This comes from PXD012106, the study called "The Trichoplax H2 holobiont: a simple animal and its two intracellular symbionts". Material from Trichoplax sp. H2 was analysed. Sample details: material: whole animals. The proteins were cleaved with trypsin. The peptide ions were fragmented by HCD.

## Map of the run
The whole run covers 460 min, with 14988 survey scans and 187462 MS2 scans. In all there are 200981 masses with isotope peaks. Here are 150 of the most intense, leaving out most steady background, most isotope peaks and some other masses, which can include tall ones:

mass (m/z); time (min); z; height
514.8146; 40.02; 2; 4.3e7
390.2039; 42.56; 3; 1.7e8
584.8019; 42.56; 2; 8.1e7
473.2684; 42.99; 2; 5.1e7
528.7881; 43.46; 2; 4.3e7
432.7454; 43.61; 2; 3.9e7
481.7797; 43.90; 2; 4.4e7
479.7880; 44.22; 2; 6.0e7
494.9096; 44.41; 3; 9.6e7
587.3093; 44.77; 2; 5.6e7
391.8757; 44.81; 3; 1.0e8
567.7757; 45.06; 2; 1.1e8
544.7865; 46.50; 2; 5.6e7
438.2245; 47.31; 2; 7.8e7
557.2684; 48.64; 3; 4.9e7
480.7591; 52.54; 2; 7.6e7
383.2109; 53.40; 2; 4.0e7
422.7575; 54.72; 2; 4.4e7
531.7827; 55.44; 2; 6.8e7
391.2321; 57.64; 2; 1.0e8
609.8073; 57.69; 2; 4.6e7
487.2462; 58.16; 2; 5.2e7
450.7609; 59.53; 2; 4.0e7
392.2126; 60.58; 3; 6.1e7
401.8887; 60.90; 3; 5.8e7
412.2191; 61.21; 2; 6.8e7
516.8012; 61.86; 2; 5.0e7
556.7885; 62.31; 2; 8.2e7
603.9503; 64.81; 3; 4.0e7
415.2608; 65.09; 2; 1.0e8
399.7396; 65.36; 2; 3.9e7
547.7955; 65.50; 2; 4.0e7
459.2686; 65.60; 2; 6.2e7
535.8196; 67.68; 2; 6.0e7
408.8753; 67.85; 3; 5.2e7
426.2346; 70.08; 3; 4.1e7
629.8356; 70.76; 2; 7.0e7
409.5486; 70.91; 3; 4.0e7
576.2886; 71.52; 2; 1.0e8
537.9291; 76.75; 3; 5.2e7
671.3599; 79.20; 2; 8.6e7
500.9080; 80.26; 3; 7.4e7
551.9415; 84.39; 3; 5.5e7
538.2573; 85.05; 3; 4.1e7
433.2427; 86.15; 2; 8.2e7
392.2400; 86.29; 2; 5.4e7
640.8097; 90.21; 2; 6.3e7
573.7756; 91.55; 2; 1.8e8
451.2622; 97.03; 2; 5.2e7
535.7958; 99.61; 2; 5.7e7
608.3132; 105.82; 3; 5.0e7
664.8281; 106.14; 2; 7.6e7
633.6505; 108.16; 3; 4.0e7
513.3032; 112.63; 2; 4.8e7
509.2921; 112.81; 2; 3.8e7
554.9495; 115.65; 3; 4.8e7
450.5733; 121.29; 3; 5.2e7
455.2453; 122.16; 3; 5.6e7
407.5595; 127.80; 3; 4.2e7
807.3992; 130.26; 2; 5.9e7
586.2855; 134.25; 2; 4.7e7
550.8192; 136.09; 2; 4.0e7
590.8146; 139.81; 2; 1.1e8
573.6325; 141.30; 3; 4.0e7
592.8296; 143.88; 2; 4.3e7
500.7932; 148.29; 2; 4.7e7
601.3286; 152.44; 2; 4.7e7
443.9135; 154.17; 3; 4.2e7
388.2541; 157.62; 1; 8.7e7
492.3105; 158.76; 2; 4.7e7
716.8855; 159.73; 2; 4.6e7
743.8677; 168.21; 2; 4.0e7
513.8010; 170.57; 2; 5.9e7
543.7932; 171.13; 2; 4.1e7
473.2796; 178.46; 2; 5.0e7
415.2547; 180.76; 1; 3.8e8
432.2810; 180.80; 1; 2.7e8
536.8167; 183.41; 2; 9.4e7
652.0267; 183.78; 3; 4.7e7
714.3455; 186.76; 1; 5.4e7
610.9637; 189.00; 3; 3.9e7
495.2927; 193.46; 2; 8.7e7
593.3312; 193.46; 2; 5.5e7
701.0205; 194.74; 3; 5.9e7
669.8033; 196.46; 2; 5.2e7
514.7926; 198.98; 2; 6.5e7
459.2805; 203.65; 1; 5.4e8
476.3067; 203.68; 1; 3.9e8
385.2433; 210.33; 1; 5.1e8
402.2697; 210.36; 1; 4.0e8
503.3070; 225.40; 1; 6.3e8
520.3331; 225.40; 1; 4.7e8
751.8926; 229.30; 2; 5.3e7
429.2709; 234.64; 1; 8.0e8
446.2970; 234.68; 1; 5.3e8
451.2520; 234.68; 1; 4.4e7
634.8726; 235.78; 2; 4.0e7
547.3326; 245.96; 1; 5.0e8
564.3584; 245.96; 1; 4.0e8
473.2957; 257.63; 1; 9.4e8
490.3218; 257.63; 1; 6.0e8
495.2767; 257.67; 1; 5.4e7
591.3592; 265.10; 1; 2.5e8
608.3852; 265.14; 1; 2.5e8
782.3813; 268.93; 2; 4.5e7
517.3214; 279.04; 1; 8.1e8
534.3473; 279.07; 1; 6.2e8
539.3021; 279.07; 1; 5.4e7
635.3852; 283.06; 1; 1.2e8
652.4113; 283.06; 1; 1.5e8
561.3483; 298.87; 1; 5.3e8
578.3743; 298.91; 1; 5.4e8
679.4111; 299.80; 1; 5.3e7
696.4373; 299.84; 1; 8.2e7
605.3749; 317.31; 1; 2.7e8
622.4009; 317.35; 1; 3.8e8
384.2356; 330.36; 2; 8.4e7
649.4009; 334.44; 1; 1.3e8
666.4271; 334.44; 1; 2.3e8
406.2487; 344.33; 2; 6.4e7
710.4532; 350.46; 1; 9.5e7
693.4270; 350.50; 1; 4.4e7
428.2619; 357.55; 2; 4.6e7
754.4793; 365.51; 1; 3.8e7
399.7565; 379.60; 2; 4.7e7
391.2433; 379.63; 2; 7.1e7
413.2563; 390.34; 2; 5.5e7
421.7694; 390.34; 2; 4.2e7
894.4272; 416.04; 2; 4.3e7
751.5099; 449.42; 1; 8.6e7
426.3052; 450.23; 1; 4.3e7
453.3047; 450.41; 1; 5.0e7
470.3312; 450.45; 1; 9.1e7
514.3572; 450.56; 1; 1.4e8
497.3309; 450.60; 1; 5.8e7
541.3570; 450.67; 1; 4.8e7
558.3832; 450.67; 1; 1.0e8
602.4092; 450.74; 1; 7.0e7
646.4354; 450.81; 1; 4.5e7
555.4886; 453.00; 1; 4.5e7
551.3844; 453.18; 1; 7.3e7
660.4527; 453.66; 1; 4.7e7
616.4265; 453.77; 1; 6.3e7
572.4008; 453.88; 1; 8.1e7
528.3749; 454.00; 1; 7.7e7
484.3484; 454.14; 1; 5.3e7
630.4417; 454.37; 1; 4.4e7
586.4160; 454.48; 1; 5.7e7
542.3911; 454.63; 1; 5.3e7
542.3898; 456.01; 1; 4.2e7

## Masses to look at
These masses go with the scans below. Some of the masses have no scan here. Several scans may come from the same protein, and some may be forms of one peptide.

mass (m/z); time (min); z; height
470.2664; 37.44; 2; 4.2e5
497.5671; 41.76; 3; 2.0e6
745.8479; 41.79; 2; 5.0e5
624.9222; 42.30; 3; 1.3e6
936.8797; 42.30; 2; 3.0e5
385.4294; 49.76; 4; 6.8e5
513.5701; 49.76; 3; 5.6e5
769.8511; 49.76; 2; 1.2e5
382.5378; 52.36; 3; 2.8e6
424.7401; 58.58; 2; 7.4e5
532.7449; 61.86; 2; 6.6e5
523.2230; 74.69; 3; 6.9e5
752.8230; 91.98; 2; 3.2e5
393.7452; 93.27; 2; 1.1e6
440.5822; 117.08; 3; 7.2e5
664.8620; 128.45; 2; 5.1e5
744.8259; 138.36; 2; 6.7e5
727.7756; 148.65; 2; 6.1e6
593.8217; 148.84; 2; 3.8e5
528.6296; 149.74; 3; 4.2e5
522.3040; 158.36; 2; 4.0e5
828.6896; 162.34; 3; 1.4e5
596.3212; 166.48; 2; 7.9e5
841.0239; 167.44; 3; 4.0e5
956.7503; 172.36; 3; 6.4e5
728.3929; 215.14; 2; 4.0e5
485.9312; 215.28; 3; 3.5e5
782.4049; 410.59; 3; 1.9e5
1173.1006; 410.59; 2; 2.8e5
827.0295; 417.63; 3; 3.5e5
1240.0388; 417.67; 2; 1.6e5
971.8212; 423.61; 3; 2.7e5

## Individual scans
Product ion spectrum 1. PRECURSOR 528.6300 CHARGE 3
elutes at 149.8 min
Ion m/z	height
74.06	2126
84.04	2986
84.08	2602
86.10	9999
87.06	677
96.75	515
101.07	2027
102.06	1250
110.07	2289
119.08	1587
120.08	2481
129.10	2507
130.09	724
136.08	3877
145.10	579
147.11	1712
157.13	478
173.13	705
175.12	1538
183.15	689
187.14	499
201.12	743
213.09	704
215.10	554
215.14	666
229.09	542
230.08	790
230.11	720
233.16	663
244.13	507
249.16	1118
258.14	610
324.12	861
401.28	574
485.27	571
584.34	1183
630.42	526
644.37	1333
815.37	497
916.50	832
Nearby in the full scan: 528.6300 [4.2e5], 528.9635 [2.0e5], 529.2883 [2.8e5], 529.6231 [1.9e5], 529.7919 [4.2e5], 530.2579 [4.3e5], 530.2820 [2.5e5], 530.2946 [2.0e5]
What each peak is: y1++ (74.06), E-H2O immonium (84.04), K-NH3 immonium (84.08), L/I immonium (86.10), Q immonium (101.07), E immonium (102.06), y1-H2O+ (129.10), y1-NH3+ (130.09), y1+ (147.11), b2+ (244.13), y2-NH3+ (258.14), b4+ (485.27), b5+ (584.34), y6+ (644.37)
Possible sequences:
* KDQLVQEVGQALQK (confidence 90%)
From: Retinol dehydrogenase (TRIADDRAFT_5213, B3RJ91, Trichoplax adhaerens)

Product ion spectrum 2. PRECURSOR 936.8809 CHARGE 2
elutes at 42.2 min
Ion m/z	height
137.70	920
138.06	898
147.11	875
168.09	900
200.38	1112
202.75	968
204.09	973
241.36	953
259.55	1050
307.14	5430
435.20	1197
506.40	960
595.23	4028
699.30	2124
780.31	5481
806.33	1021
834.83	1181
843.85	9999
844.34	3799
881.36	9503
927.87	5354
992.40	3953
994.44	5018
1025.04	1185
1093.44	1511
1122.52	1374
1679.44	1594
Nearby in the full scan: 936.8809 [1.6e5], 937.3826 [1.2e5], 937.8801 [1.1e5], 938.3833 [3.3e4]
What each peak is: y1+ (147.11), y2+ (307.14), y3+ (435.20), y4+ (595.23), y11++ (699.30), y6+ (780.31), y14-H2O++ (834.83), y14++ (843.85), y7+ (881.36), precursor-H2O++ (927.87), b9+ (992.40), y8+ (994.44), b10+ (1093.44), y9+ (1122.52)
Possible sequences:
* ADSSDC[+57.0215]DKITGQC[+57.0215]QC[+57.0215]K (confidence 99%)
From: Uncharacterized protein (TRIADDRAFT_21436, B3RNB7, Trichoplax adhaerens)

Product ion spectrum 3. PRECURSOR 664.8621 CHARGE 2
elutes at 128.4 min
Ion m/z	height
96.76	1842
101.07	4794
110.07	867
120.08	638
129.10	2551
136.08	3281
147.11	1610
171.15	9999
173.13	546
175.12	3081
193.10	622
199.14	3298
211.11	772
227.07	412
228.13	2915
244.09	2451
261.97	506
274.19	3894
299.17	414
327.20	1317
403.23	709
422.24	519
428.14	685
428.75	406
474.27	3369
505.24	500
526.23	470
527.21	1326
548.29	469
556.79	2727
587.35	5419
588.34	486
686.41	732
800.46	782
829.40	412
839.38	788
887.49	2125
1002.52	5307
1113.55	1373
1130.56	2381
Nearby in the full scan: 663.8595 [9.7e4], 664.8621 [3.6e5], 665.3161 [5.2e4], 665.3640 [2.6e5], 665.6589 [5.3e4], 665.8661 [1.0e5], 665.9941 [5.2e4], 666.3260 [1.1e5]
What each peak is: Q immonium (101.07), a2+ (171.15), y1+ (175.12), b2+ (199.14), internal VQ (228.13), internal QD (244.09), y2+ (274.19), b3+ (327.20), y3+ (403.23), y4+ (474.27), y10-H2O++ (556.79), y5+ (587.35), y6+ (686.41), y7+ (800.46), y8+ (887.49), y9+ (1002.52), y10-NH3+ (1113.55)
Possible sequences:
* VVQDSNVIAEVR (confidence 99%)
From: Uncharacterized protein (TRIADDRAFT_54425, B3RS00, Trichoplax adhaerens)

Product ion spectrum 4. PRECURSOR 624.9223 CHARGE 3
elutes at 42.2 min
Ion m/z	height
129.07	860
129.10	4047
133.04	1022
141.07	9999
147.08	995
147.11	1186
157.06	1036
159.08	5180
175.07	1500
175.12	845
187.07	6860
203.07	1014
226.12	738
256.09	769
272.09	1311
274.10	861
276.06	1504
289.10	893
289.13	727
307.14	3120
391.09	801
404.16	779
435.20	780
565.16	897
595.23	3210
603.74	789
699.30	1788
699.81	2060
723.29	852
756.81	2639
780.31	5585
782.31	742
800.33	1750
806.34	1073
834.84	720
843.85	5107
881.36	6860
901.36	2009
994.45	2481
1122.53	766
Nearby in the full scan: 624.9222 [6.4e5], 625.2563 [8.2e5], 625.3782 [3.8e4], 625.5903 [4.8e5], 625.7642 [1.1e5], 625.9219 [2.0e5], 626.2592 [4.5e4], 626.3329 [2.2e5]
The same neutral mass as scan 2, at another charge and at about the same time. Recurring here: scan 2's y3+, y4+, y6+, y7+, y8+, y9+, y11++ and y14++.
What each peak is: y1-H2O+ (129.10), C(cam) immonium (133.04), internal SS-CO (147.08), y1+ (147.11), internal SS-H2O (157.06), a2+ (159.08), internal SS (175.07), b2+ (187.07), internal DS (203.07), b3-H2O+ (256.09), b3+ (274.10), internal DC[+57.0215] (276.06), internal QC[+57.0215] (289.10), y2-H2O+ (289.13), y2+ (307.14), internal DC[+57.0215]D (391.09), internal C[+57.0215]DK (404.16), y3+ (435.20), y4+ (595.23), y11++ (699.30), y11++ isotope (699.81), y5+ (723.29), y12++ (756.81), y6+ (780.31), y13++ (800.33), y14-H2O++ (834.84), y14++ (843.85), y7+ (881.36), y15++ (901.36), y8+ (994.45), y9+ (1122.53)
Possible sequences:
* ADSSDC[+57.0215]DKITGQC[+57.0215]QC[+57.0215]K (confidence 99%)
From: Uncharacterized protein (TRIADDRAFT_21436, B3RNB7, Trichoplax adhaerens)

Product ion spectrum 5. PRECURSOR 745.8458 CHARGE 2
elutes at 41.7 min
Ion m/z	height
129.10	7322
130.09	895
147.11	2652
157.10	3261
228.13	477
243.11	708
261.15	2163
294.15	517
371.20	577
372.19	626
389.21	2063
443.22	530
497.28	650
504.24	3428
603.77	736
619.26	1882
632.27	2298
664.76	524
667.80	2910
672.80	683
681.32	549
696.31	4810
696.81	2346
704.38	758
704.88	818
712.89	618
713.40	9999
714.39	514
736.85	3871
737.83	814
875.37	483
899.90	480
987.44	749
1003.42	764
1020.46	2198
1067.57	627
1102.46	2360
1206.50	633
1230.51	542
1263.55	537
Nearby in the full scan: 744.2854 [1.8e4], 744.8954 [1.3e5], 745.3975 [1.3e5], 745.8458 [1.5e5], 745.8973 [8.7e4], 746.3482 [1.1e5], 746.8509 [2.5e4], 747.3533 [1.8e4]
What each peak is: a2+ (129.10), y1-NH3+ (130.09), y1+ (147.11), b2+ (157.10), b3+ (228.13), internal QN (243.11), y2+ (261.15), y3-H2O+ (371.20), y3-NH3+ (372.19), y3+ (389.21), y4+ (504.24), y10++ (603.77), y5+ (619.26), y11++ (632.27), y12++ (667.80), b13++ (672.80), y13++ (696.31), precursor-H2O++ (736.85), b10+ (987.44), y8+ (1020.46), b11+ (1102.46), y11+ (1263.55)
Possible sequences:
* VGAGGEC[+57.0215]LKDDQNK (confidence 99%)
From: Uncharacterized protein (TRIADDRAFT_21436, B3RNB7, Trichoplax adhaerens)

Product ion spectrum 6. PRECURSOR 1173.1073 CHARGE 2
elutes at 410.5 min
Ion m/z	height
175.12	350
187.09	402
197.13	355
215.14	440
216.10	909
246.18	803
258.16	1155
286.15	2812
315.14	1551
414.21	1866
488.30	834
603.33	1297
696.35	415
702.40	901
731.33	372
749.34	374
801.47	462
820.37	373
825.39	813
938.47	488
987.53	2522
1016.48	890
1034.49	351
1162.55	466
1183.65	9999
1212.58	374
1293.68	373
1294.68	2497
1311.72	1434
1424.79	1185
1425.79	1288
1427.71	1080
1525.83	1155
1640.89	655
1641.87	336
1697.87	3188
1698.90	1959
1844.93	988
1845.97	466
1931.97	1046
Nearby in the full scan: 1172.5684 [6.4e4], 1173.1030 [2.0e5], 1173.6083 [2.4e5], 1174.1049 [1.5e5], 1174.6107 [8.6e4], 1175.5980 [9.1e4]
What each peak is: internal PV (197.13), internal TL (215.14), internal QS (216.10), y2+ (246.18), a2+ (258.16), b2+ (286.15), b3+ (414.21), y4+ (488.30), y5+ (603.33), y6+ (702.40), y7+ (801.47), b7+ (820.37), y9+ (987.53), b9-H2O+ (1016.48), b9+ (1034.49), b10+ (1162.55), y11+ (1183.65), y12-H2O+ (1293.68), y12-NH3+ (1294.68), y12+ (1311.72), y13+ (1424.79), y13+ isotope (1425.79), y14+ (1525.83), y15+ (1640.89), y16+ (1697.87), y17+ (1844.93), y18+ (1931.97)
Possible sequences:
* VWQSFGDTLQPVGEVVDEIVK (confidence 99%)
From: Retinol dehydrogenase (TRIADDRAFT_5213, B3RJ91, Trichoplax adhaerens)

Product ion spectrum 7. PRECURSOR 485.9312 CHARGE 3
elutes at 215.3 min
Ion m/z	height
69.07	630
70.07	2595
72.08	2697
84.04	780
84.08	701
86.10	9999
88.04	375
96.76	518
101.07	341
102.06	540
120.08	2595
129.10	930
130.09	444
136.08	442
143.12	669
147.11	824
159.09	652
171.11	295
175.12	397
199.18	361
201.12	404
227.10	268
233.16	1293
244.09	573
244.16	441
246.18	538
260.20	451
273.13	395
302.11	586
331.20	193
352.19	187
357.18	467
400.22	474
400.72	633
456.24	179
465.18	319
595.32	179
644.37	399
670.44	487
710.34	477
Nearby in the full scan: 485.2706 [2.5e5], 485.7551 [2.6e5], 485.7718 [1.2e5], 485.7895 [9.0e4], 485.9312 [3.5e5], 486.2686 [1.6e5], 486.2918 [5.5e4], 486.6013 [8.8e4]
Against scan 1, the neutral mass is about 128.10 Da lighter. Recurring here: scan 1's y1+ and y6+. Shifted by that mass: scan 1's b4+ to 357.18 (b3+ here), b5+ to 456.24 (b4+ here).
What each peak is: V immonium (72.08), E-H2O immonium (84.04), K-NH3 immonium (84.08), L/I immonium (86.10), a1+ (88.04), Q immonium (101.07), E immonium (102.06), y1-H2O+ (129.10), y1-NH3+ (130.09), y1+ (147.11), b2+ (244.09), b3+ (357.18), b4+ (456.24), y6+ (644.37)
Possible sequences:
* DQLVQEVGQALQK (confidence 90%)
From: Retinol dehydrogenase (TRIADDRAFT_5213, B3RJ91, Trichoplax adhaerens)

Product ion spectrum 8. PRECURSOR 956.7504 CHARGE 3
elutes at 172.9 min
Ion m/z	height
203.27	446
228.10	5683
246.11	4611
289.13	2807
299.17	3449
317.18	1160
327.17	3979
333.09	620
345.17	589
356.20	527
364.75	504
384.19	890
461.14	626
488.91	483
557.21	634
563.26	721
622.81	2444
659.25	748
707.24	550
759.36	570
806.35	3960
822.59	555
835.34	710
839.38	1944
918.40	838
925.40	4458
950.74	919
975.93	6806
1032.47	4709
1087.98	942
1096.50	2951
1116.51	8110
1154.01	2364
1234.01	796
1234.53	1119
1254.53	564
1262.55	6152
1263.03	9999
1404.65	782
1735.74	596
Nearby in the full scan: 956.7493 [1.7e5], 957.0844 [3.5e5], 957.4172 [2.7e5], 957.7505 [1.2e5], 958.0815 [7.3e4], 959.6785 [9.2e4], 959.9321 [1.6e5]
What each peak is: b3-H2O+ (228.10), b3+ (246.11), internal C[+57.0215]K (289.13), a4+ (317.18), b4-H2O+ (327.17), internal GC[+57.0215]D (333.09), b4+ (345.17), b5-H2O+ (384.19), internal GC[+57.0215]DQ (461.14), y4+ (563.26), y11++ (622.81), b7-H2O+ (659.25), y13++ (759.36), y7+ (806.35), y14++ (839.38), b9+ (918.40), b17++ (925.40), precursor-H2O+++ (950.74), y17++ (975.93), y18++ (1032.47), y19-NH3++ (1087.98), y19++ (1096.50), y10+ (1116.51), y20++ (1154.01), y21++ (1234.01), y22++ (1262.55), y12+ (1404.65)
Possible sequences:
* TGSVGC[+57.0215]DQITGDC[+57.0215]LC[+57.0215]KPNVGGELC[+57.0215]DR (confidence 99%)
From: Uncharacterized protein (TRIADDRAFT_21436, B3RNB7, Trichoplax adhaerens)

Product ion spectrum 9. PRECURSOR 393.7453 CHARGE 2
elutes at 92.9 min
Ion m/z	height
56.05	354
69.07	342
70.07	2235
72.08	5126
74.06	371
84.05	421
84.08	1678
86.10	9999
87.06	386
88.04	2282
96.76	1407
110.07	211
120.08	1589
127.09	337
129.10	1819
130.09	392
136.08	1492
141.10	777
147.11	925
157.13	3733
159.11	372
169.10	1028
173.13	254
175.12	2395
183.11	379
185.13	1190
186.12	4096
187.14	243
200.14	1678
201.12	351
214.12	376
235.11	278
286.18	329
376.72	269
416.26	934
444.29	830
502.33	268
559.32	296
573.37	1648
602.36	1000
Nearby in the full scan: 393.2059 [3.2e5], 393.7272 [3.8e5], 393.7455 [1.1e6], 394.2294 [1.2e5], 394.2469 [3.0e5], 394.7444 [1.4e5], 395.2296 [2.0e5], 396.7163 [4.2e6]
What each peak is: -
Possible sequences: unknown

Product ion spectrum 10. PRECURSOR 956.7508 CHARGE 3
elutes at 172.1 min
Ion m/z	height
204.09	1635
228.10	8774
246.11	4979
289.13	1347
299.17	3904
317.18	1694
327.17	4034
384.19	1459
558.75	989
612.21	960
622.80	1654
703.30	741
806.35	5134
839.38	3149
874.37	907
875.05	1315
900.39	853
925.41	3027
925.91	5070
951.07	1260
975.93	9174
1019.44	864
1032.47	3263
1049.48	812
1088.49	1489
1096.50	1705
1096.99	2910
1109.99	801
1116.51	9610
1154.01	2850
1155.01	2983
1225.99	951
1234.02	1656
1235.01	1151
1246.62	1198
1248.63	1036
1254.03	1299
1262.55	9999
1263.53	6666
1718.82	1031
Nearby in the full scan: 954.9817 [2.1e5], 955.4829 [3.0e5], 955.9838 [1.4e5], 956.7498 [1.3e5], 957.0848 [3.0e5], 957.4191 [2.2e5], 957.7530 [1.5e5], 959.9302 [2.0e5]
The same precursor as scan 8. Recurring here: that scan's y11++, y14++, y17++, y18++, y19++, y20++, y21++ and y22++.
What each peak is: b3-H2O+ (228.10), b3+ (246.11), internal C[+57.0215]K (289.13), b4-H2O+ (327.17), b5-H2O+ (384.19), y10++ (558.75), y11++ (622.80), y7+ (806.35), y14++ (839.38), y23+++ (875.05), b9-H2O+ (900.39), b17++ (925.41), b17++ isotope (925.91), precursor-NH3+++ (951.07), y17++ (975.93), b10+ (1019.44), y18++ (1032.47), y19++ (1096.50), y10+ (1116.51), y20++ (1154.01), y21++ (1234.02), y22-NH3++ (1254.03), y22++ (1262.55)
Possible sequences:
* TGSVGC[+57.0215]DQITGDC[+57.0215]LC[+57.0215]KPNVGGELC[+57.0215]DR (confidence 99%)
From: Uncharacterized protein (TRIADDRAFT_21436, B3RNB7, Trichoplax adhaerens)

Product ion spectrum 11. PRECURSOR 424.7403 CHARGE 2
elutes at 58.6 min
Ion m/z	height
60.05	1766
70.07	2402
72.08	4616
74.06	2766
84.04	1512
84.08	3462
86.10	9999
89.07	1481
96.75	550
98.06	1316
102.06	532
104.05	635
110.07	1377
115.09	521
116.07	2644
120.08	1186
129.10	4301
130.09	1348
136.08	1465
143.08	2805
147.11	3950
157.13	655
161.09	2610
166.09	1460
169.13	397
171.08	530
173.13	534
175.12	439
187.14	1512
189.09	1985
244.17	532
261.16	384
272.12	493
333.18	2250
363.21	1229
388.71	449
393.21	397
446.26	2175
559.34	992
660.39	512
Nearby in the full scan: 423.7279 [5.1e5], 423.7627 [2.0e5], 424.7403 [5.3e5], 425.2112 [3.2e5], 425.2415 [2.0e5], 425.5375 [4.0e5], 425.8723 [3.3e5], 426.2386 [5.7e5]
What each peak is: a1+ (60.05), T immonium (74.06), E-H2O immonium (84.04), K-NH3 immonium (84.08), L/I immonium (86.10), E immonium (102.06), y1-H2O+ (129.10), y1-NH3+ (130.09), y1+ (147.11), a2+ (161.09), b2-H2O+ (171.08), b2+ (189.09), b3-H2O+ (272.12), y3+ (333.18), y4+ (446.26), y5+ (559.34), y6+ (660.39)
Possible sequences:
* STTIIGEK (confidence 99%)
From: Uncharacterized protein (TRIADDRAFT_21436, B3RNB7, Trichoplax adhaerens)

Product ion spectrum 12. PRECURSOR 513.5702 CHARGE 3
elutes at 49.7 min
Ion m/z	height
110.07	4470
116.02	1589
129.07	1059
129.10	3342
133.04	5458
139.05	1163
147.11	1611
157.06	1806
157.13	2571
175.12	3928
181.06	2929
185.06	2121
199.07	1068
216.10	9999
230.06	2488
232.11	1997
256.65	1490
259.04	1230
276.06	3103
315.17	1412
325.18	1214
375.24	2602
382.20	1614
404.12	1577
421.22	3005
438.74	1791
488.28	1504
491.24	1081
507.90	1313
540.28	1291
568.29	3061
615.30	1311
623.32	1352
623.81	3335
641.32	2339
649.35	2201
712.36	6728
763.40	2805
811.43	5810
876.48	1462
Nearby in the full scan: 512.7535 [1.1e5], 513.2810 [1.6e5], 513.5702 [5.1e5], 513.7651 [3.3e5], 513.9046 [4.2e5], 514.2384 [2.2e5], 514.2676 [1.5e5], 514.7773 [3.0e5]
What each peak is: H immonium (110.07), a1+ (133.04), y1+ (175.12), y4++ (256.65), b2+ (276.06), y5++ (325.18), y3+ (375.24), y6++ (382.20), b3+ (404.12), y7++ (438.74), y8++ (488.28), precursor-NH3+++ (507.90), y9++ (568.29), y10-H2O++ (623.32), y10-NH3++ (623.81), y5+ (649.35), y6+ (763.40), y7+ (876.48)
Possible sequences:
* C[+57.0215]DQC[+57.0215]VINHHSLR (confidence 99%)
From: Uncharacterized protein (TRIADDRAFT_21436, B3RNB7, Trichoplax adhaerens)

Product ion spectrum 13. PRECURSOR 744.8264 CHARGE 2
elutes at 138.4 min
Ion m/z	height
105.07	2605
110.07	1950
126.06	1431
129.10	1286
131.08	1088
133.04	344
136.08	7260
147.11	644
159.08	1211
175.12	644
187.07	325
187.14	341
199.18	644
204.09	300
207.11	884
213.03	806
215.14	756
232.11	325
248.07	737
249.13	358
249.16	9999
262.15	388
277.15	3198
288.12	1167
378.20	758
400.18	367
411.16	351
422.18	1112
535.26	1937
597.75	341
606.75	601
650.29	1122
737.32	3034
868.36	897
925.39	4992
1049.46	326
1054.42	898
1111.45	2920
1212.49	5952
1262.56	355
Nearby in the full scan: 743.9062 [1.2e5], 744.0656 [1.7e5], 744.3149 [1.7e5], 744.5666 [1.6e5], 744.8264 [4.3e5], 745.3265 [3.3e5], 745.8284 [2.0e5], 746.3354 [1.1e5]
What each peak is: internal TG-CO (131.08), C(cam) immonium (133.04), Y immonium (136.08), internal TG (159.08), y1+ (175.12), internal GE (187.07), internal IT-CO (187.14), internal IT (215.14), internal C[+57.0215]S (248.07), a2+ (249.16), y2+ (262.15), b2+ (277.15), internal TGE (288.12), b3+ (378.20), y3+ (422.18), y4+ (535.26), y11-H2O++ (597.75), y11++ (606.75), y5+ (650.29), y6+ (737.32), y7+ (868.36), y8+ (925.39), b10-H2O+ (1049.46), y9+ (1054.42), y10+ (1111.45), y11+ (1212.49)
Possible sequences:
* YITGEGMSDLC[+57.0215]SR (confidence 99%)
From: Retinol dehydrogenase (TRIADDRAFT_5213, B3RJ91, Trichoplax adhaerens)

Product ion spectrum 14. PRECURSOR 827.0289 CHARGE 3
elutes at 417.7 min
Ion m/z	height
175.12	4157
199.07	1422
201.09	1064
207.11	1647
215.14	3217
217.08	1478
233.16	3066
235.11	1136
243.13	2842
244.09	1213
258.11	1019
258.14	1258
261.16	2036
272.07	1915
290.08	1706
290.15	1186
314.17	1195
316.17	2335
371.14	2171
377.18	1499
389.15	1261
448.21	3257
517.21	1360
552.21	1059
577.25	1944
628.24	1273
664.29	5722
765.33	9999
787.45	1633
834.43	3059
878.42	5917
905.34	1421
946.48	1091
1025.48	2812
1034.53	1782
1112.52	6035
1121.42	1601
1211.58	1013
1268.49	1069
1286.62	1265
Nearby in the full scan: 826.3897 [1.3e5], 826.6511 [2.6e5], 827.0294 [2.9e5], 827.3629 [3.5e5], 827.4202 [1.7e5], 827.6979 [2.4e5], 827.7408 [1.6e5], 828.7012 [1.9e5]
What each peak is: y1+ (175.12), internal SE-H2O (199.07), internal EA (201.09), internal SF-CO (207.11), internal IT (215.14), internal SE (217.08), internal FI-CO (233.16), internal SF (235.11), internal QE (258.11), internal FI (261.16), b2-H2O+ (272.07), b2+ (290.08), y2+ (290.15), b3-H2O+ (371.14), y3+ (377.18), b3+ (389.15), y4+ (448.21), b4+ (517.21), y5+ (577.25), b5-H2O+ (628.24), y6+ (664.29), y7+ (765.33), y8+ (878.42), b7+ (905.34), y9+ (1025.48), y10+ (1112.52), b9+ (1121.42), y11+ (1211.58), b10+ (1268.49)
Possible sequences:
* EC[+57.0215]VQEC[+57.0215]VSEFVSFITSEASDR (confidence 99%)
From: Transcription factor CBF/NF-Y/archaeal histone domain-containing protein (TRIADDRAFT_28921, B3S456, Trichoplax adhaerens)

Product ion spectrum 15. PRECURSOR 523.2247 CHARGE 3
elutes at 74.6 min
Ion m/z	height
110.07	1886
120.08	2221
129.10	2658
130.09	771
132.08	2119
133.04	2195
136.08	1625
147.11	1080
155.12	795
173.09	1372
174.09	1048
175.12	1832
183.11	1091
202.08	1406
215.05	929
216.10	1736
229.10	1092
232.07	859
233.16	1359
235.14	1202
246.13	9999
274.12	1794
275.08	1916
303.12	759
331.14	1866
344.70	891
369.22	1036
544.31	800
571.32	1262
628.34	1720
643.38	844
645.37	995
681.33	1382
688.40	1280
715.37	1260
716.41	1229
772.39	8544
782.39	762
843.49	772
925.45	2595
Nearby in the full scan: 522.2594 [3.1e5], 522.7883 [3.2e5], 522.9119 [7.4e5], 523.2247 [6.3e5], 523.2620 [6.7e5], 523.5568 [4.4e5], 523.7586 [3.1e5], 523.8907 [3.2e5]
What each peak is: H immonium (110.07), F immonium (120.08), C(cam) immonium (133.04), y1+ (175.12), b2+ (232.07), y6+ (681.33), y8+ (925.45)
Possible sequences:
* AC[+57.0215]NC[+57.0215]HPFGTNSFR (confidence 90%)
From: Uncharacterized protein (TRIADDRAFT_21436, B3RNB7, Trichoplax adhaerens)
Likely interfering peptide: C[+57.0215]LGSGPGLER (2+), giving b2+ (274.12), b3+ (331.14), y5+ (571.32), y6+ (628.34), y7+ (715.37), y8+ (772.39)

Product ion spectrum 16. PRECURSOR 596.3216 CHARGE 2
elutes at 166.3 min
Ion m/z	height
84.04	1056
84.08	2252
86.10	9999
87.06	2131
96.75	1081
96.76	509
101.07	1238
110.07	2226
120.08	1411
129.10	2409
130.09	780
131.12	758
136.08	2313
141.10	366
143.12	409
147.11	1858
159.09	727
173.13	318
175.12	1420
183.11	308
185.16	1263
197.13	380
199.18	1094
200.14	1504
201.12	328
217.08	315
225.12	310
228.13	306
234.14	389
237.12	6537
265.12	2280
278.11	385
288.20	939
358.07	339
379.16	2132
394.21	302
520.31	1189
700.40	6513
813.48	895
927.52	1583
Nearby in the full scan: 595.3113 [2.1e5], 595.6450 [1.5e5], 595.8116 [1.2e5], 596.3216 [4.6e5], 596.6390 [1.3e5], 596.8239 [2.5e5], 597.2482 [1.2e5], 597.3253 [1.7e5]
What each peak is: E-H2O immonium (84.04), L/I immonium (86.10), N immonium (87.06), Y immonium (136.08), y1+ (175.12), internal PV (197.13), internal NL-CO (200.14), internal SE (217.08), internal NL (228.13), a2+ (237.12), b2+ (265.12), internal YN (278.11), y2+ (288.20), b3+ (379.16), y6+ (700.40), y7+ (813.48), y8+ (927.52)
Possible sequences:
* TYNLPVSEIR (confidence 99%)
From: Uncharacterized protein (TRIADDRAFT_21436, B3RNB7, Trichoplax adhaerens)

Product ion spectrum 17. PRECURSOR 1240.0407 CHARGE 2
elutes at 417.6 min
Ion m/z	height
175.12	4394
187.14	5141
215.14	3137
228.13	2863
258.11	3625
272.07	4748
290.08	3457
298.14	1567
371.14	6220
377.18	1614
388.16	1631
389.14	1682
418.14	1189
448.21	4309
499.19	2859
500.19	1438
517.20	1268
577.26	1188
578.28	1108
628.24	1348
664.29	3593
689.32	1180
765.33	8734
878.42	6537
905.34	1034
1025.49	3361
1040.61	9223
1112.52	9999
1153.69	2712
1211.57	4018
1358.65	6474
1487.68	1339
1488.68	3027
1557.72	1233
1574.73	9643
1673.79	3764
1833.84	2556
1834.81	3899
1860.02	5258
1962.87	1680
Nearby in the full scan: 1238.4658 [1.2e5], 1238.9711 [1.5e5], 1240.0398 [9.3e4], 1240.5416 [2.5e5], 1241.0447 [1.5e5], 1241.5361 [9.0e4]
The same neutral mass as scan 14, in a different charge state and at about the same time. Shared peaks include that scan's y4+, y5+, y6+, y7+, y8+, y9+, y10+ and y11+.
What each peak is: y1+ (175.12), internal IT-CO (187.14), internal IT (215.14), internal VQ (228.13), internal QE (258.11), b2-H2O+ (272.07), b2+ (290.08), b3-H2O+ (371.14), y3+ (377.18), internal C[+57.0215]VQ (388.16), b3+ (389.14), internal QEC[+57.0215] (418.14), y4+ (448.21), b4-H2O+ (499.19), b4+ (517.20), y5+ (577.26), b5-H2O+ (628.24), y6+ (664.29), y7+ (765.33), y8+ (878.42), b7+ (905.34), y9+ (1025.49), y10+ (1112.52), y11+ (1211.57), y12+ (1358.65), y13+ (1487.68), y14+ (1574.73), y15+ (1673.79), y16+ (1833.84), y17+ (1962.87)
Possible sequences:
* EC[+57.0215]VQEC[+57.0215]VSEFVSFITSEASDR (confidence 99%)
From: Transcription factor CBF/NF-Y/archaeal histone domain-containing protein (TRIADDRAFT_28921, B3S456, Trichoplax adhaerens)

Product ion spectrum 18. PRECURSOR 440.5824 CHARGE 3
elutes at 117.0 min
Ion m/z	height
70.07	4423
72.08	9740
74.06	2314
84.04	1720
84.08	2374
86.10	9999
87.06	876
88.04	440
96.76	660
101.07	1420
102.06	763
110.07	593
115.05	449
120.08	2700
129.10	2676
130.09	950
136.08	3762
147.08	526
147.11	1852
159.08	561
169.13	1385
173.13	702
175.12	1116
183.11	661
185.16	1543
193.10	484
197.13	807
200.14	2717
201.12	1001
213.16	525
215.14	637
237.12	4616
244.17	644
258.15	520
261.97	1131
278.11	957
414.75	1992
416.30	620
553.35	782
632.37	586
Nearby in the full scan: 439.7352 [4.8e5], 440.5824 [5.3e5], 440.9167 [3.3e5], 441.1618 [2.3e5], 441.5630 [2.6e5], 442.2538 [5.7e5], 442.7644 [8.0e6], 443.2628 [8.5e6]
What each peak is: P immonium (70.07), V immonium (72.08), y1++ (74.06), E-H2O immonium (84.04), K-NH3 immonium (84.08), L/I immonium (86.10), N immonium (87.06), E immonium (102.06), y1-H2O+ (129.10), y1-NH3+ (130.09), Y immonium (136.08), y1+ (147.11), internal PV-CO (169.13), internal PV (197.13), y3-NH3++ (200.14), a2+ (237.12), internal YN (278.11), y7++ (414.75), y3+ (416.30), y5+ (632.37)
Possible sequences:
* TYNLPVSEIRK (confidence 90%)
From: Uncharacterized protein (TRIADDRAFT_21436, B3RNB7, Trichoplax adhaerens)

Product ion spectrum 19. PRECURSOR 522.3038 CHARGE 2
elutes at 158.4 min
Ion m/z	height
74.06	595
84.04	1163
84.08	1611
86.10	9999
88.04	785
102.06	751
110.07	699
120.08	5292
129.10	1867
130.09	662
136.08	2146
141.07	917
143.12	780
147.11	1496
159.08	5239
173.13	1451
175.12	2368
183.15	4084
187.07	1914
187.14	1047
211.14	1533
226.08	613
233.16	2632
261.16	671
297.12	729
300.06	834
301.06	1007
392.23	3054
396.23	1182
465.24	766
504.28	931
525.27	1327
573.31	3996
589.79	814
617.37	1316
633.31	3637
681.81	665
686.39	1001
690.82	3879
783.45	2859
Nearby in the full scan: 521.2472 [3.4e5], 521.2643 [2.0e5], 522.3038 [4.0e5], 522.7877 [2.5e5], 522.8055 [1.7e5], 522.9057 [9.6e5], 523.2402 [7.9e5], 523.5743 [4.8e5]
What each peak is: L/I immonium (86.10), F immonium (120.08), y1+ (175.12), internal LP-CO (183.15), internal LP (211.14), a2+ (233.16), b2+ (261.16), y7++ (392.23), y5+ (573.31), y6+ (686.39), y7+ (783.45)
Possible sequences:
* FLPIANVNR (confidence 75%)
From: Transcription factor CBF/NF-Y/archaeal histone domain-containing protein (TRIADDRAFT_28921, B3S456, Trichoplax adhaerens), if the peptide is right

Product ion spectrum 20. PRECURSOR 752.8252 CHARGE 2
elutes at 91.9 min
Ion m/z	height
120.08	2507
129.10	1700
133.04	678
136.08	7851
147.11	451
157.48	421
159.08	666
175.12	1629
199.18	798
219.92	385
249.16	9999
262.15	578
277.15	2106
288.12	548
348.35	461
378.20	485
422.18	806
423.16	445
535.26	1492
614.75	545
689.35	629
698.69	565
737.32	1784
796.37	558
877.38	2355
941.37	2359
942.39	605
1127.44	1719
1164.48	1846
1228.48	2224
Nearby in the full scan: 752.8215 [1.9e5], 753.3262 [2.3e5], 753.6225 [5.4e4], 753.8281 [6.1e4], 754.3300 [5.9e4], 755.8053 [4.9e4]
Against scan 13, this peptide measures about 16.00 Da heavier. Shared peaks include that scan's b2+, b3+, y1+, y2+, y3+, y4+ and y6+. Shifted by that mass, divided by the ion's charge: scan 13's y8+ to 941.37, y10+ to 1127.44, y11+ to 1228.48, y11++ to 614.75.
What each peak is: C(cam) immonium (133.04), Y immonium (136.08), internal TG (159.08), y1+ (175.12), a2+ (249.16), y2+ (262.15), b2+ (277.15), internal TGE (288.12), b3+ (378.20), y3+ (422.18), y4+ (535.26), y11++ (614.75), y6+ (737.32), y8-CH4SO+ (877.38), y8+ (941.37), y10+ (1127.44), y11-CH4SO+ (1164.48), y11+ (1228.48)
Possible sequences:
* YITGEGM[+15.9949]SDLC[+57.0215]SR (confidence 99%)
From: Retinol dehydrogenase (TRIADDRAFT_5213, B3RJ91, Trichoplax adhaerens)

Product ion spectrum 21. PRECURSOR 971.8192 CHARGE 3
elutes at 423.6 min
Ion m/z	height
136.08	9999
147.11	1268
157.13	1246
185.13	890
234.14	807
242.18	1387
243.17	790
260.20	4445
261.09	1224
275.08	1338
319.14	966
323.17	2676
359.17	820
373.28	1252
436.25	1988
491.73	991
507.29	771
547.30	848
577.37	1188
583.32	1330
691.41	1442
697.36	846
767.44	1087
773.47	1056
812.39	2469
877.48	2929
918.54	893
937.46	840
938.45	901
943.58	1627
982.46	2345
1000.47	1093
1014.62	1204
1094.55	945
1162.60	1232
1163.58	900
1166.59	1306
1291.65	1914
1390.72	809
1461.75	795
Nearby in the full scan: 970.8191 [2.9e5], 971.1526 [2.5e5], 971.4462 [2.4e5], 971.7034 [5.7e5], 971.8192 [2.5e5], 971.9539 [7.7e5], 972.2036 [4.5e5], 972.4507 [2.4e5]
What each peak is: y1+ (147.11), y5+ (547.30), y7+ (773.47), y17++ (877.48), y9+ (943.58), y10+ (1014.62)
Possible sequences:
* GVDDC[+57.0215]WILSNPPETSEVAGILISLAEK (confidence 60%)
From: Uncharacterized protein (TRIADDRAFT_52738, B3RK71, Trichoplax adhaerens), if the peptide is right

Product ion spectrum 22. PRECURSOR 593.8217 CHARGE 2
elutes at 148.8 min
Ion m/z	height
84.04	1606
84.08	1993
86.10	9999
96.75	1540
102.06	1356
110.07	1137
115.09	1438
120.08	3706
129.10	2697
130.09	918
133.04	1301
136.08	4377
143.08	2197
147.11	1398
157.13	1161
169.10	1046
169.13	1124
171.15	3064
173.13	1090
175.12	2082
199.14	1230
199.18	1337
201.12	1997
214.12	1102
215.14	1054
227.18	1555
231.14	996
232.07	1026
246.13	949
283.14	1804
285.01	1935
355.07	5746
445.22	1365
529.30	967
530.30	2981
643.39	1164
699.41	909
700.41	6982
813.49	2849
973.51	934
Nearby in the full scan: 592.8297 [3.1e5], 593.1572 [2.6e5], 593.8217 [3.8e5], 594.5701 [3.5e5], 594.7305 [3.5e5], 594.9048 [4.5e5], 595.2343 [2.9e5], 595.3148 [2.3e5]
What each peak is: L/I immonium (86.10), a2+ (115.09), C(cam) immonium (133.04), b2+ (143.08), y1+ (175.12), b3+ (214.12), y5+ (530.30), y6+ (643.39), y7+ (700.41), y8+ (813.49), y9+ (973.51)
Possible sequences:
* AAAC[+57.0215]LGIGNIAR (confidence 99%)
From: Uncharacterized protein (TRIADDRAFT_54425, B3RS00, Trichoplax adhaerens)

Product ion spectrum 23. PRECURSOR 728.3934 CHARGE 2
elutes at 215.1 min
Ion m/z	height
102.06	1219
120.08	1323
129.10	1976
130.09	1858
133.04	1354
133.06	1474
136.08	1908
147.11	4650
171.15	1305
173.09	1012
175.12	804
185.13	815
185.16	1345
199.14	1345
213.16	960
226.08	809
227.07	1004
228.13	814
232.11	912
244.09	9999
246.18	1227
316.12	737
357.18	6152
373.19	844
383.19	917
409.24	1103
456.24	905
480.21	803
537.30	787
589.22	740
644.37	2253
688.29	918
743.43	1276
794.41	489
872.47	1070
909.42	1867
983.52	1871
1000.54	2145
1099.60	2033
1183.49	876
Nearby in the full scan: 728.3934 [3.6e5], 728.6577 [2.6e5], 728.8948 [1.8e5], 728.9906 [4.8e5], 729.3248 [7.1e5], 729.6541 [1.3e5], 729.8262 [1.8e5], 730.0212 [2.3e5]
The same neutral mass as scan 7, in a different charge state and at about the same time. The peaks in common include that scan's b2+, b3+, b4+, y1+ and y6+.
What each peak is: E immonium (102.06), y1-H2O+ (129.10), y1-NH3+ (130.09), y1+ (147.11), internal AL (185.13), internal LV-CO (185.16), internal LV (213.16), b2-H2O+ (226.08), b2-NH3+ (227.07), internal VQ (228.13), b2+ (244.09), b3+ (357.18), b4+ (456.24), y6+ (644.37), y7+ (743.43), b7-H2O+ (794.41), y8+ (872.47), y9-NH3+ (983.52), y9+ (1000.54), y10+ (1099.60)
Possible sequences:
* DQLVQEVGQALQK (confidence 99%)
From: Retinol dehydrogenase (TRIADDRAFT_5213, B3RJ91, Trichoplax adhaerens)
Likely interfering peptide: EADLC[+57.0215]VLAENC[+57.0215]DEQQYVK (3+), giving y2+ (246.18), b3+ (316.12), y3+ (409.24), y4+ (537.30), y7+ (909.42), y9+ (1183.49)

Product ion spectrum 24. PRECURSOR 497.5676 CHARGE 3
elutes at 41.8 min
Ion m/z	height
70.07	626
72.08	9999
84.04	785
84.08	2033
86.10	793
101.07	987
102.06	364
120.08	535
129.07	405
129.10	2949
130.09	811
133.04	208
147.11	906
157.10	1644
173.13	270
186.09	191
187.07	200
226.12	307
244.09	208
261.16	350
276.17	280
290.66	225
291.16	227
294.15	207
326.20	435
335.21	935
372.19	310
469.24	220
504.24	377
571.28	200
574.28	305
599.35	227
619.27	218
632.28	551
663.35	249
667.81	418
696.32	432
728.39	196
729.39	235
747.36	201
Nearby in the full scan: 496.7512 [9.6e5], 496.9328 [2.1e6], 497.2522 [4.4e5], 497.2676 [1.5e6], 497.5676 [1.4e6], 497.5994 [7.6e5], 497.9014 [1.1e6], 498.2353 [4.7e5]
Same neutral mass as scan 5, at another charge and at about the same time. Recurring here: scan 5's b2+, y1+, y2+, y4+, y5+, y11++, y12++ and y13++.
What each peak is: V immonium (72.08), E-H2O immonium (84.04), K-NH3 immonium (84.08), L/I immonium (86.10), Q immonium (101.07), E immonium (102.06), internal GA (129.07), a2+ (129.10), y1-NH3+ (130.09), C(cam) immonium (133.04), y1+ (147.11), b2+ (157.10), internal GAG (186.09), internal GE (187.07), internal DQ (244.09), y2+ (261.16), y3-NH3+ (372.19), y4+ (504.24), y5+ (619.27), y11++ (632.28), y12++ (667.81), y13++ (696.32), y6+ (747.36)
Possible sequences:
* VGAGGEC[+57.0215]LKDDQNK (confidence 99%)
From: Uncharacterized protein (TRIADDRAFT_21436, B3RNB7, Trichoplax adhaerens)

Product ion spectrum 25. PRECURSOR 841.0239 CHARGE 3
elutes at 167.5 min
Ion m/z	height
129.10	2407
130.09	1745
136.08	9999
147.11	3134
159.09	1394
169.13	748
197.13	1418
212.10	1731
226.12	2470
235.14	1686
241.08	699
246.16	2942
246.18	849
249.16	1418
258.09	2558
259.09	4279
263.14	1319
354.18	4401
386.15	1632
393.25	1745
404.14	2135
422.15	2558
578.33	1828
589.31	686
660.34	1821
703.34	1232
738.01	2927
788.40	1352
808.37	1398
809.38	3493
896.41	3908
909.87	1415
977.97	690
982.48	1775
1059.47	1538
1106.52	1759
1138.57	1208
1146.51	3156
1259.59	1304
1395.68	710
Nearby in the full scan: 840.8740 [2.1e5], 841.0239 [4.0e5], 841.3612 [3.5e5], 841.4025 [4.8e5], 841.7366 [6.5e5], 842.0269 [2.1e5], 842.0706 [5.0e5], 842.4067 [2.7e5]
What each peak is: y1-H2O+ (129.10), y1-NH3+ (130.09), Y immonium (136.08), y1+ (147.11), y3++ (197.13), a2+ (235.14), y2+ (246.18), b2+ (263.14), internal PQQ (354.18), internal QPC[+57.0215] (386.15), y3+ (393.25), y5+ (578.33), b6+ (703.34), y14++ (909.87)
Possible sequences:
* VYSPQQPC[+57.0215]QEC[+57.0215]DQC[+57.0215]YGQFVK (confidence 90%)
From: Uncharacterized protein (TRIADDRAFT_21436, B3RNB7, Trichoplax adhaerens)

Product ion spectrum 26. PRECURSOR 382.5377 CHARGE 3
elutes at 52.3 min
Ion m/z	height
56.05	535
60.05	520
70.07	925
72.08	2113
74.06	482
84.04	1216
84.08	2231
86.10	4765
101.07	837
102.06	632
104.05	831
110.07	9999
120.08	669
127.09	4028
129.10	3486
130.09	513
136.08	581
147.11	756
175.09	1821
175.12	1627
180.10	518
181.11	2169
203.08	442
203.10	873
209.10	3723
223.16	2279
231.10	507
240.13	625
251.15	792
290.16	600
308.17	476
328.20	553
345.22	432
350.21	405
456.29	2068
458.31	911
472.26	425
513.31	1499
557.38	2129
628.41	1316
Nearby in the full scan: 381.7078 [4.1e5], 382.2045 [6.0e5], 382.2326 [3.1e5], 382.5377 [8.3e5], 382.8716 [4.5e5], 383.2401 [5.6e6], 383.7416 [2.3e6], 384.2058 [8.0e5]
What each peak is: P immonium (70.07), T immonium (74.06), E-H2O immonium (84.04), K-NH3 immonium (84.08), L/I immonium (86.10), E immonium (102.06), M immonium (104.05), a2+ (175.09), y1+ (175.12), b2+ (203.08), y4+ (456.29), y8++ (472.26)
Possible sequences:
* AMTEEKPALR (confidence 90%)
From: Retinol dehydrogenase (TRIADDRAFT_5213, B3RJ91, Trichoplax adhaerens)
Likely interfering peptide: HAVILGR (2+), giving b2+ (209.10), b3+ (308.17), y3+ (345.22), y4+ (458.31), y5+ (557.38), y6+ (628.41)

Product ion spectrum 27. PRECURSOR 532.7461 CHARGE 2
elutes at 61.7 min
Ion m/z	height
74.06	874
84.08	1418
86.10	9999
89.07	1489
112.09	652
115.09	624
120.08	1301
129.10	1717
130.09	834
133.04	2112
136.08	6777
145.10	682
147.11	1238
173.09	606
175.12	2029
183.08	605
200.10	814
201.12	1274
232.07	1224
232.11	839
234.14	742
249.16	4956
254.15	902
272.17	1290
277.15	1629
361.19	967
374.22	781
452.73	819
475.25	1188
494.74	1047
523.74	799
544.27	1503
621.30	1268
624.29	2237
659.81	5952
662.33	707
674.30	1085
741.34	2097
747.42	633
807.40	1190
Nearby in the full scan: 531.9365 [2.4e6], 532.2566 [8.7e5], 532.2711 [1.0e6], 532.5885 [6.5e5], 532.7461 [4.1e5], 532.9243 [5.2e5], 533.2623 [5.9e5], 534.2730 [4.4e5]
What each peak is: K-NH3 immonium (84.08), L/I immonium (86.10), y1-H2O+ (129.10), y1-NH3+ (130.09), a1+ (133.04), y1+ (147.11), y2+ (234.14), y8++ (452.73), precursor-H2O++ (523.74), y5+ (621.30), y7+ (807.40)
Possible sequences:
* C[+57.0215]PSVC[+57.0215]NLSK (confidence 99%)
From: Uncharacterized protein (TRIADDRAFT_21436, B3RNB7, Trichoplax adhaerens)

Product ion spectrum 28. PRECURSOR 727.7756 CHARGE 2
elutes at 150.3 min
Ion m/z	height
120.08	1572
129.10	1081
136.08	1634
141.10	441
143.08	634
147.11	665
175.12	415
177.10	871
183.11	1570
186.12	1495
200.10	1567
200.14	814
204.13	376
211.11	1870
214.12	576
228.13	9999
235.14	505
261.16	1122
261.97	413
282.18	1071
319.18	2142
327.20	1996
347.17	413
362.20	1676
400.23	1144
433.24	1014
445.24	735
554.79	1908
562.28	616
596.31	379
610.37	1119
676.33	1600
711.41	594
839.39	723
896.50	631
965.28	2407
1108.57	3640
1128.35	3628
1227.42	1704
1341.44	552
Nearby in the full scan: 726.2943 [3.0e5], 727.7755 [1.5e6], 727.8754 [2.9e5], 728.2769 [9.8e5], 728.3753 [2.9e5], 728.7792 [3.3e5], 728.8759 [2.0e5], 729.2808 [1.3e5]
What each peak is: -
Possible sequences: unassigned

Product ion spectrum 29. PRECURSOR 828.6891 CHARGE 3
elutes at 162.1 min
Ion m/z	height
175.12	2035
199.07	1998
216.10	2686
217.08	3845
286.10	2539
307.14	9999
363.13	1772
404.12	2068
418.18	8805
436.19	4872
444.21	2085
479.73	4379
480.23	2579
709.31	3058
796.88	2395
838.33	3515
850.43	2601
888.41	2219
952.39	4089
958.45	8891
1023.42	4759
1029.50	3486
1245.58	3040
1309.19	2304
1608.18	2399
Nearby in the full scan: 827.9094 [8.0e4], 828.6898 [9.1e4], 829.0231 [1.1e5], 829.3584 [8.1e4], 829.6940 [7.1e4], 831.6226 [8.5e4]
What each peak is: internal TD-H2O (199.07), internal TD (217.08), y2+ (307.14), internal NEC[+57.0215] (404.12), y3-H2O+ (418.18), y3+ (436.19), b7++ (444.21), b8++ (479.73), y5+ (709.31), y6+ (838.33), y7+ (952.39), b8+ (958.45), y8+ (1023.42), b9+ (1029.50), b11+ (1245.58)
Possible sequences:
* FNDRPWAAATDSEANEC[+57.0215]IEC[+57.0215]K (confidence 99%)
From: Uncharacterized protein (TRIADDRAFT_21436, B3RNB7, Trichoplax adhaerens)

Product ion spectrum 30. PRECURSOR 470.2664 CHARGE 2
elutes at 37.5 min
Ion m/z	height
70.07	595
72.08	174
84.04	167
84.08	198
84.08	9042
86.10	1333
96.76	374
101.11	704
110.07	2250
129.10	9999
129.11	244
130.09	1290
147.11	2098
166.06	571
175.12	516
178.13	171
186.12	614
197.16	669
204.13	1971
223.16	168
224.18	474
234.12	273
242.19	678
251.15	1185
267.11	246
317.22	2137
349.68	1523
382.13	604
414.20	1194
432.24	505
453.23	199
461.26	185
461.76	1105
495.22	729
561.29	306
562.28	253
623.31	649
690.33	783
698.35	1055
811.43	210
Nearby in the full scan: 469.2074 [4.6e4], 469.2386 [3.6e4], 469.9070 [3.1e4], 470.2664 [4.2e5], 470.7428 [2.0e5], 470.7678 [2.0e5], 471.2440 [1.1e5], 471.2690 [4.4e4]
What each peak is: E-H2O immonium (84.04), K-NH3 immonium (84.08), L/I immonium (86.10), a1+ (101.11), H immonium (110.07), y1-H2O+ (129.10), y1-NH3+ (130.09), y1+ (147.11), y2-H2O+ (186.12), y2+ (204.13), b2-H2O+ (224.18), b2+ (242.19), y3+ (317.22), y6++ (349.68), internal HED (382.13), y4+ (432.24), precursor-H2O++ (461.26), precursor-NH3++ (461.76), internal LHED (495.22), y5+ (561.29), b5+ (623.31), y6+ (698.35), y7+ (811.43)
Possible sequences:
* KLHEDLGK (confidence 99%)
From: Retinol dehydrogenase (TRIADDRAFT_5213, B3RJ91, Trichoplax adhaerens)

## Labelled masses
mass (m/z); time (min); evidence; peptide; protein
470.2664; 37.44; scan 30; KLHEDLGK; Retinol dehydrogenase (B3RJ91)
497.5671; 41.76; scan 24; VGAGGEC[+57.0215]LKDDQNK; Uncharacterized protein (B3RNB7)
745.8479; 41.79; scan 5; VGAGGEC[+57.0215]LKDDQNK; Uncharacterized protein (B3RNB7)
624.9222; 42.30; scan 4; ADSSDC[+57.0215]DKITGQC[+57.0215]QC[+57.0215]K; Uncharacterized protein (B3RNB7)
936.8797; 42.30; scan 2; ADSSDC[+57.0215]DKITGQC[+57.0215]QC[+57.0215]K; Uncharacterized protein (B3RNB7)
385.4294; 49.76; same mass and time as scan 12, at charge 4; C[+57.0215]DQC[+57.0215]VINHHSLR; Uncharacterized protein (B3RNB7)
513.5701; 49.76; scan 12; C[+57.0215]DQC[+57.0215]VINHHSLR; Uncharacterized protein (B3RNB7)
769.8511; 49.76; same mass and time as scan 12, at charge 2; C[+57.0215]DQC[+57.0215]VINHHSLR; Uncharacterized protein (B3RNB7)
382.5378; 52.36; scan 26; AMTEEKPALR; Retinol dehydrogenase (B3RJ91)
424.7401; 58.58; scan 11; STTIIGEK; Uncharacterized protein (B3RNB7)
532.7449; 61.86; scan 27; C[+57.0215]PSVC[+57.0215]NLSK; Uncharacterized protein (B3RNB7)
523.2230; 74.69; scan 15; AC[+57.0215]NC[+57.0215]HPFGTNSFR; Uncharacterized protein (B3RNB7)
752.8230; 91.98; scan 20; YITGEGM[+15.9949]SDLC[+57.0215]SR; Retinol dehydrogenase (B3RJ91)
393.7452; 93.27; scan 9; unlabelled; -
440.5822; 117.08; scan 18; TYNLPVSEIRK; Uncharacterized protein (B3RNB7)
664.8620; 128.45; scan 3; VVQDSNVIAEVR; Uncharacterized protein (B3RS00)
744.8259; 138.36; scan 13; YITGEGMSDLC[+57.0215]SR; Retinol dehydrogenase (B3RJ91)
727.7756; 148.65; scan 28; unlabelled; -
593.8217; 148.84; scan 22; AAAC[+57.0215]LGIGNIAR; Uncharacterized protein (B3RS00)
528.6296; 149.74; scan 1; KDQLVQEVGQALQK; Retinol dehydrogenase (B3RJ91)
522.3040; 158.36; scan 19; FLPIANVNR (uncertain); Transcription factor CBF/NF-Y/archaeal histone domain-containing protein (B3S456), if the peptide is right
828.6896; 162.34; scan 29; FNDRPWAAATDSEANEC[+57.0215]IEC[+57.0215]K; Uncharacterized protein (B3RNB7)
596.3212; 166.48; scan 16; TYNLPVSEIR; Uncharacterized protein (B3RNB7)
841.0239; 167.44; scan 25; VYSPQQPC[+57.0215]QEC[+57.0215]DQC[+57.0215]YGQFVK; Uncharacterized protein (B3RNB7)
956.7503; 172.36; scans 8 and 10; TGSVGC[+57.0215]DQITGDC[+57.0215]LC[+57.0215]KPNVGGELC[+57.0215]DR; Uncharacterized protein (B3RNB7)
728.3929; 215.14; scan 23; DQLVQEVGQALQK; Retinol dehydrogenase (B3RJ91)
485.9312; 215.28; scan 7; DQLVQEVGQALQK; Retinol dehydrogenase (B3RJ91)
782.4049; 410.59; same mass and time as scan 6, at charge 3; VWQSFGDTLQPVGEVVDEIVK; Retinol dehydrogenase (B3RJ91)
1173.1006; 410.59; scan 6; VWQSFGDTLQPVGEVVDEIVK; Retinol dehydrogenase (B3RJ91)
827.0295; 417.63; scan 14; EC[+57.0215]VQEC[+57.0215]VSEFVSFITSEASDR; Transcription factor CBF/NF-Y/archaeal histone domain-containing protein (B3S456)
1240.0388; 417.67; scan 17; EC[+57.0215]VQEC[+57.0215]VSEFVSFITSEASDR; Transcription factor CBF/NF-Y/archaeal histone domain-containing protein (B3S456)
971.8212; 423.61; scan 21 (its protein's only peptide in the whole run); GVDDC[+57.0215]WILSNPPETSEVAGILISLAEK (uncertain); Uncharacterized protein (B3RK71), if the peptide is right (rests on one peptide)

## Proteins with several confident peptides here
- Scans 1, 6, 7, 13, 20, 23, 26 and 30: 6 peptides of Retinol dehydrogenase (TRIADDRAFT_5213, B3RJ91, Trichoplax adhaerens). These scans cover residues 38-51 and 213-264 of its 271 residues.
- Scans 2, 4, 5, 8, 10, 11, 12, 15, 16, 18, 24, 25, 27 and 29: 11 peptides of Uncharacterized protein (TRIADDRAFT_21436, B3RNB7, Trichoplax adhaerens). These scans cover residues 31-41, 169-189, 303-318, 644-666, 760-772, 821-846 and 888-927 of its 991 residues.
- Scans 3 and 22: 2 peptides of Uncharacterized protein (TRIADDRAFT_54425, B3RS00, Trichoplax adhaerens). These scans cover residues 253-264 and 461-472 of its 528 residues.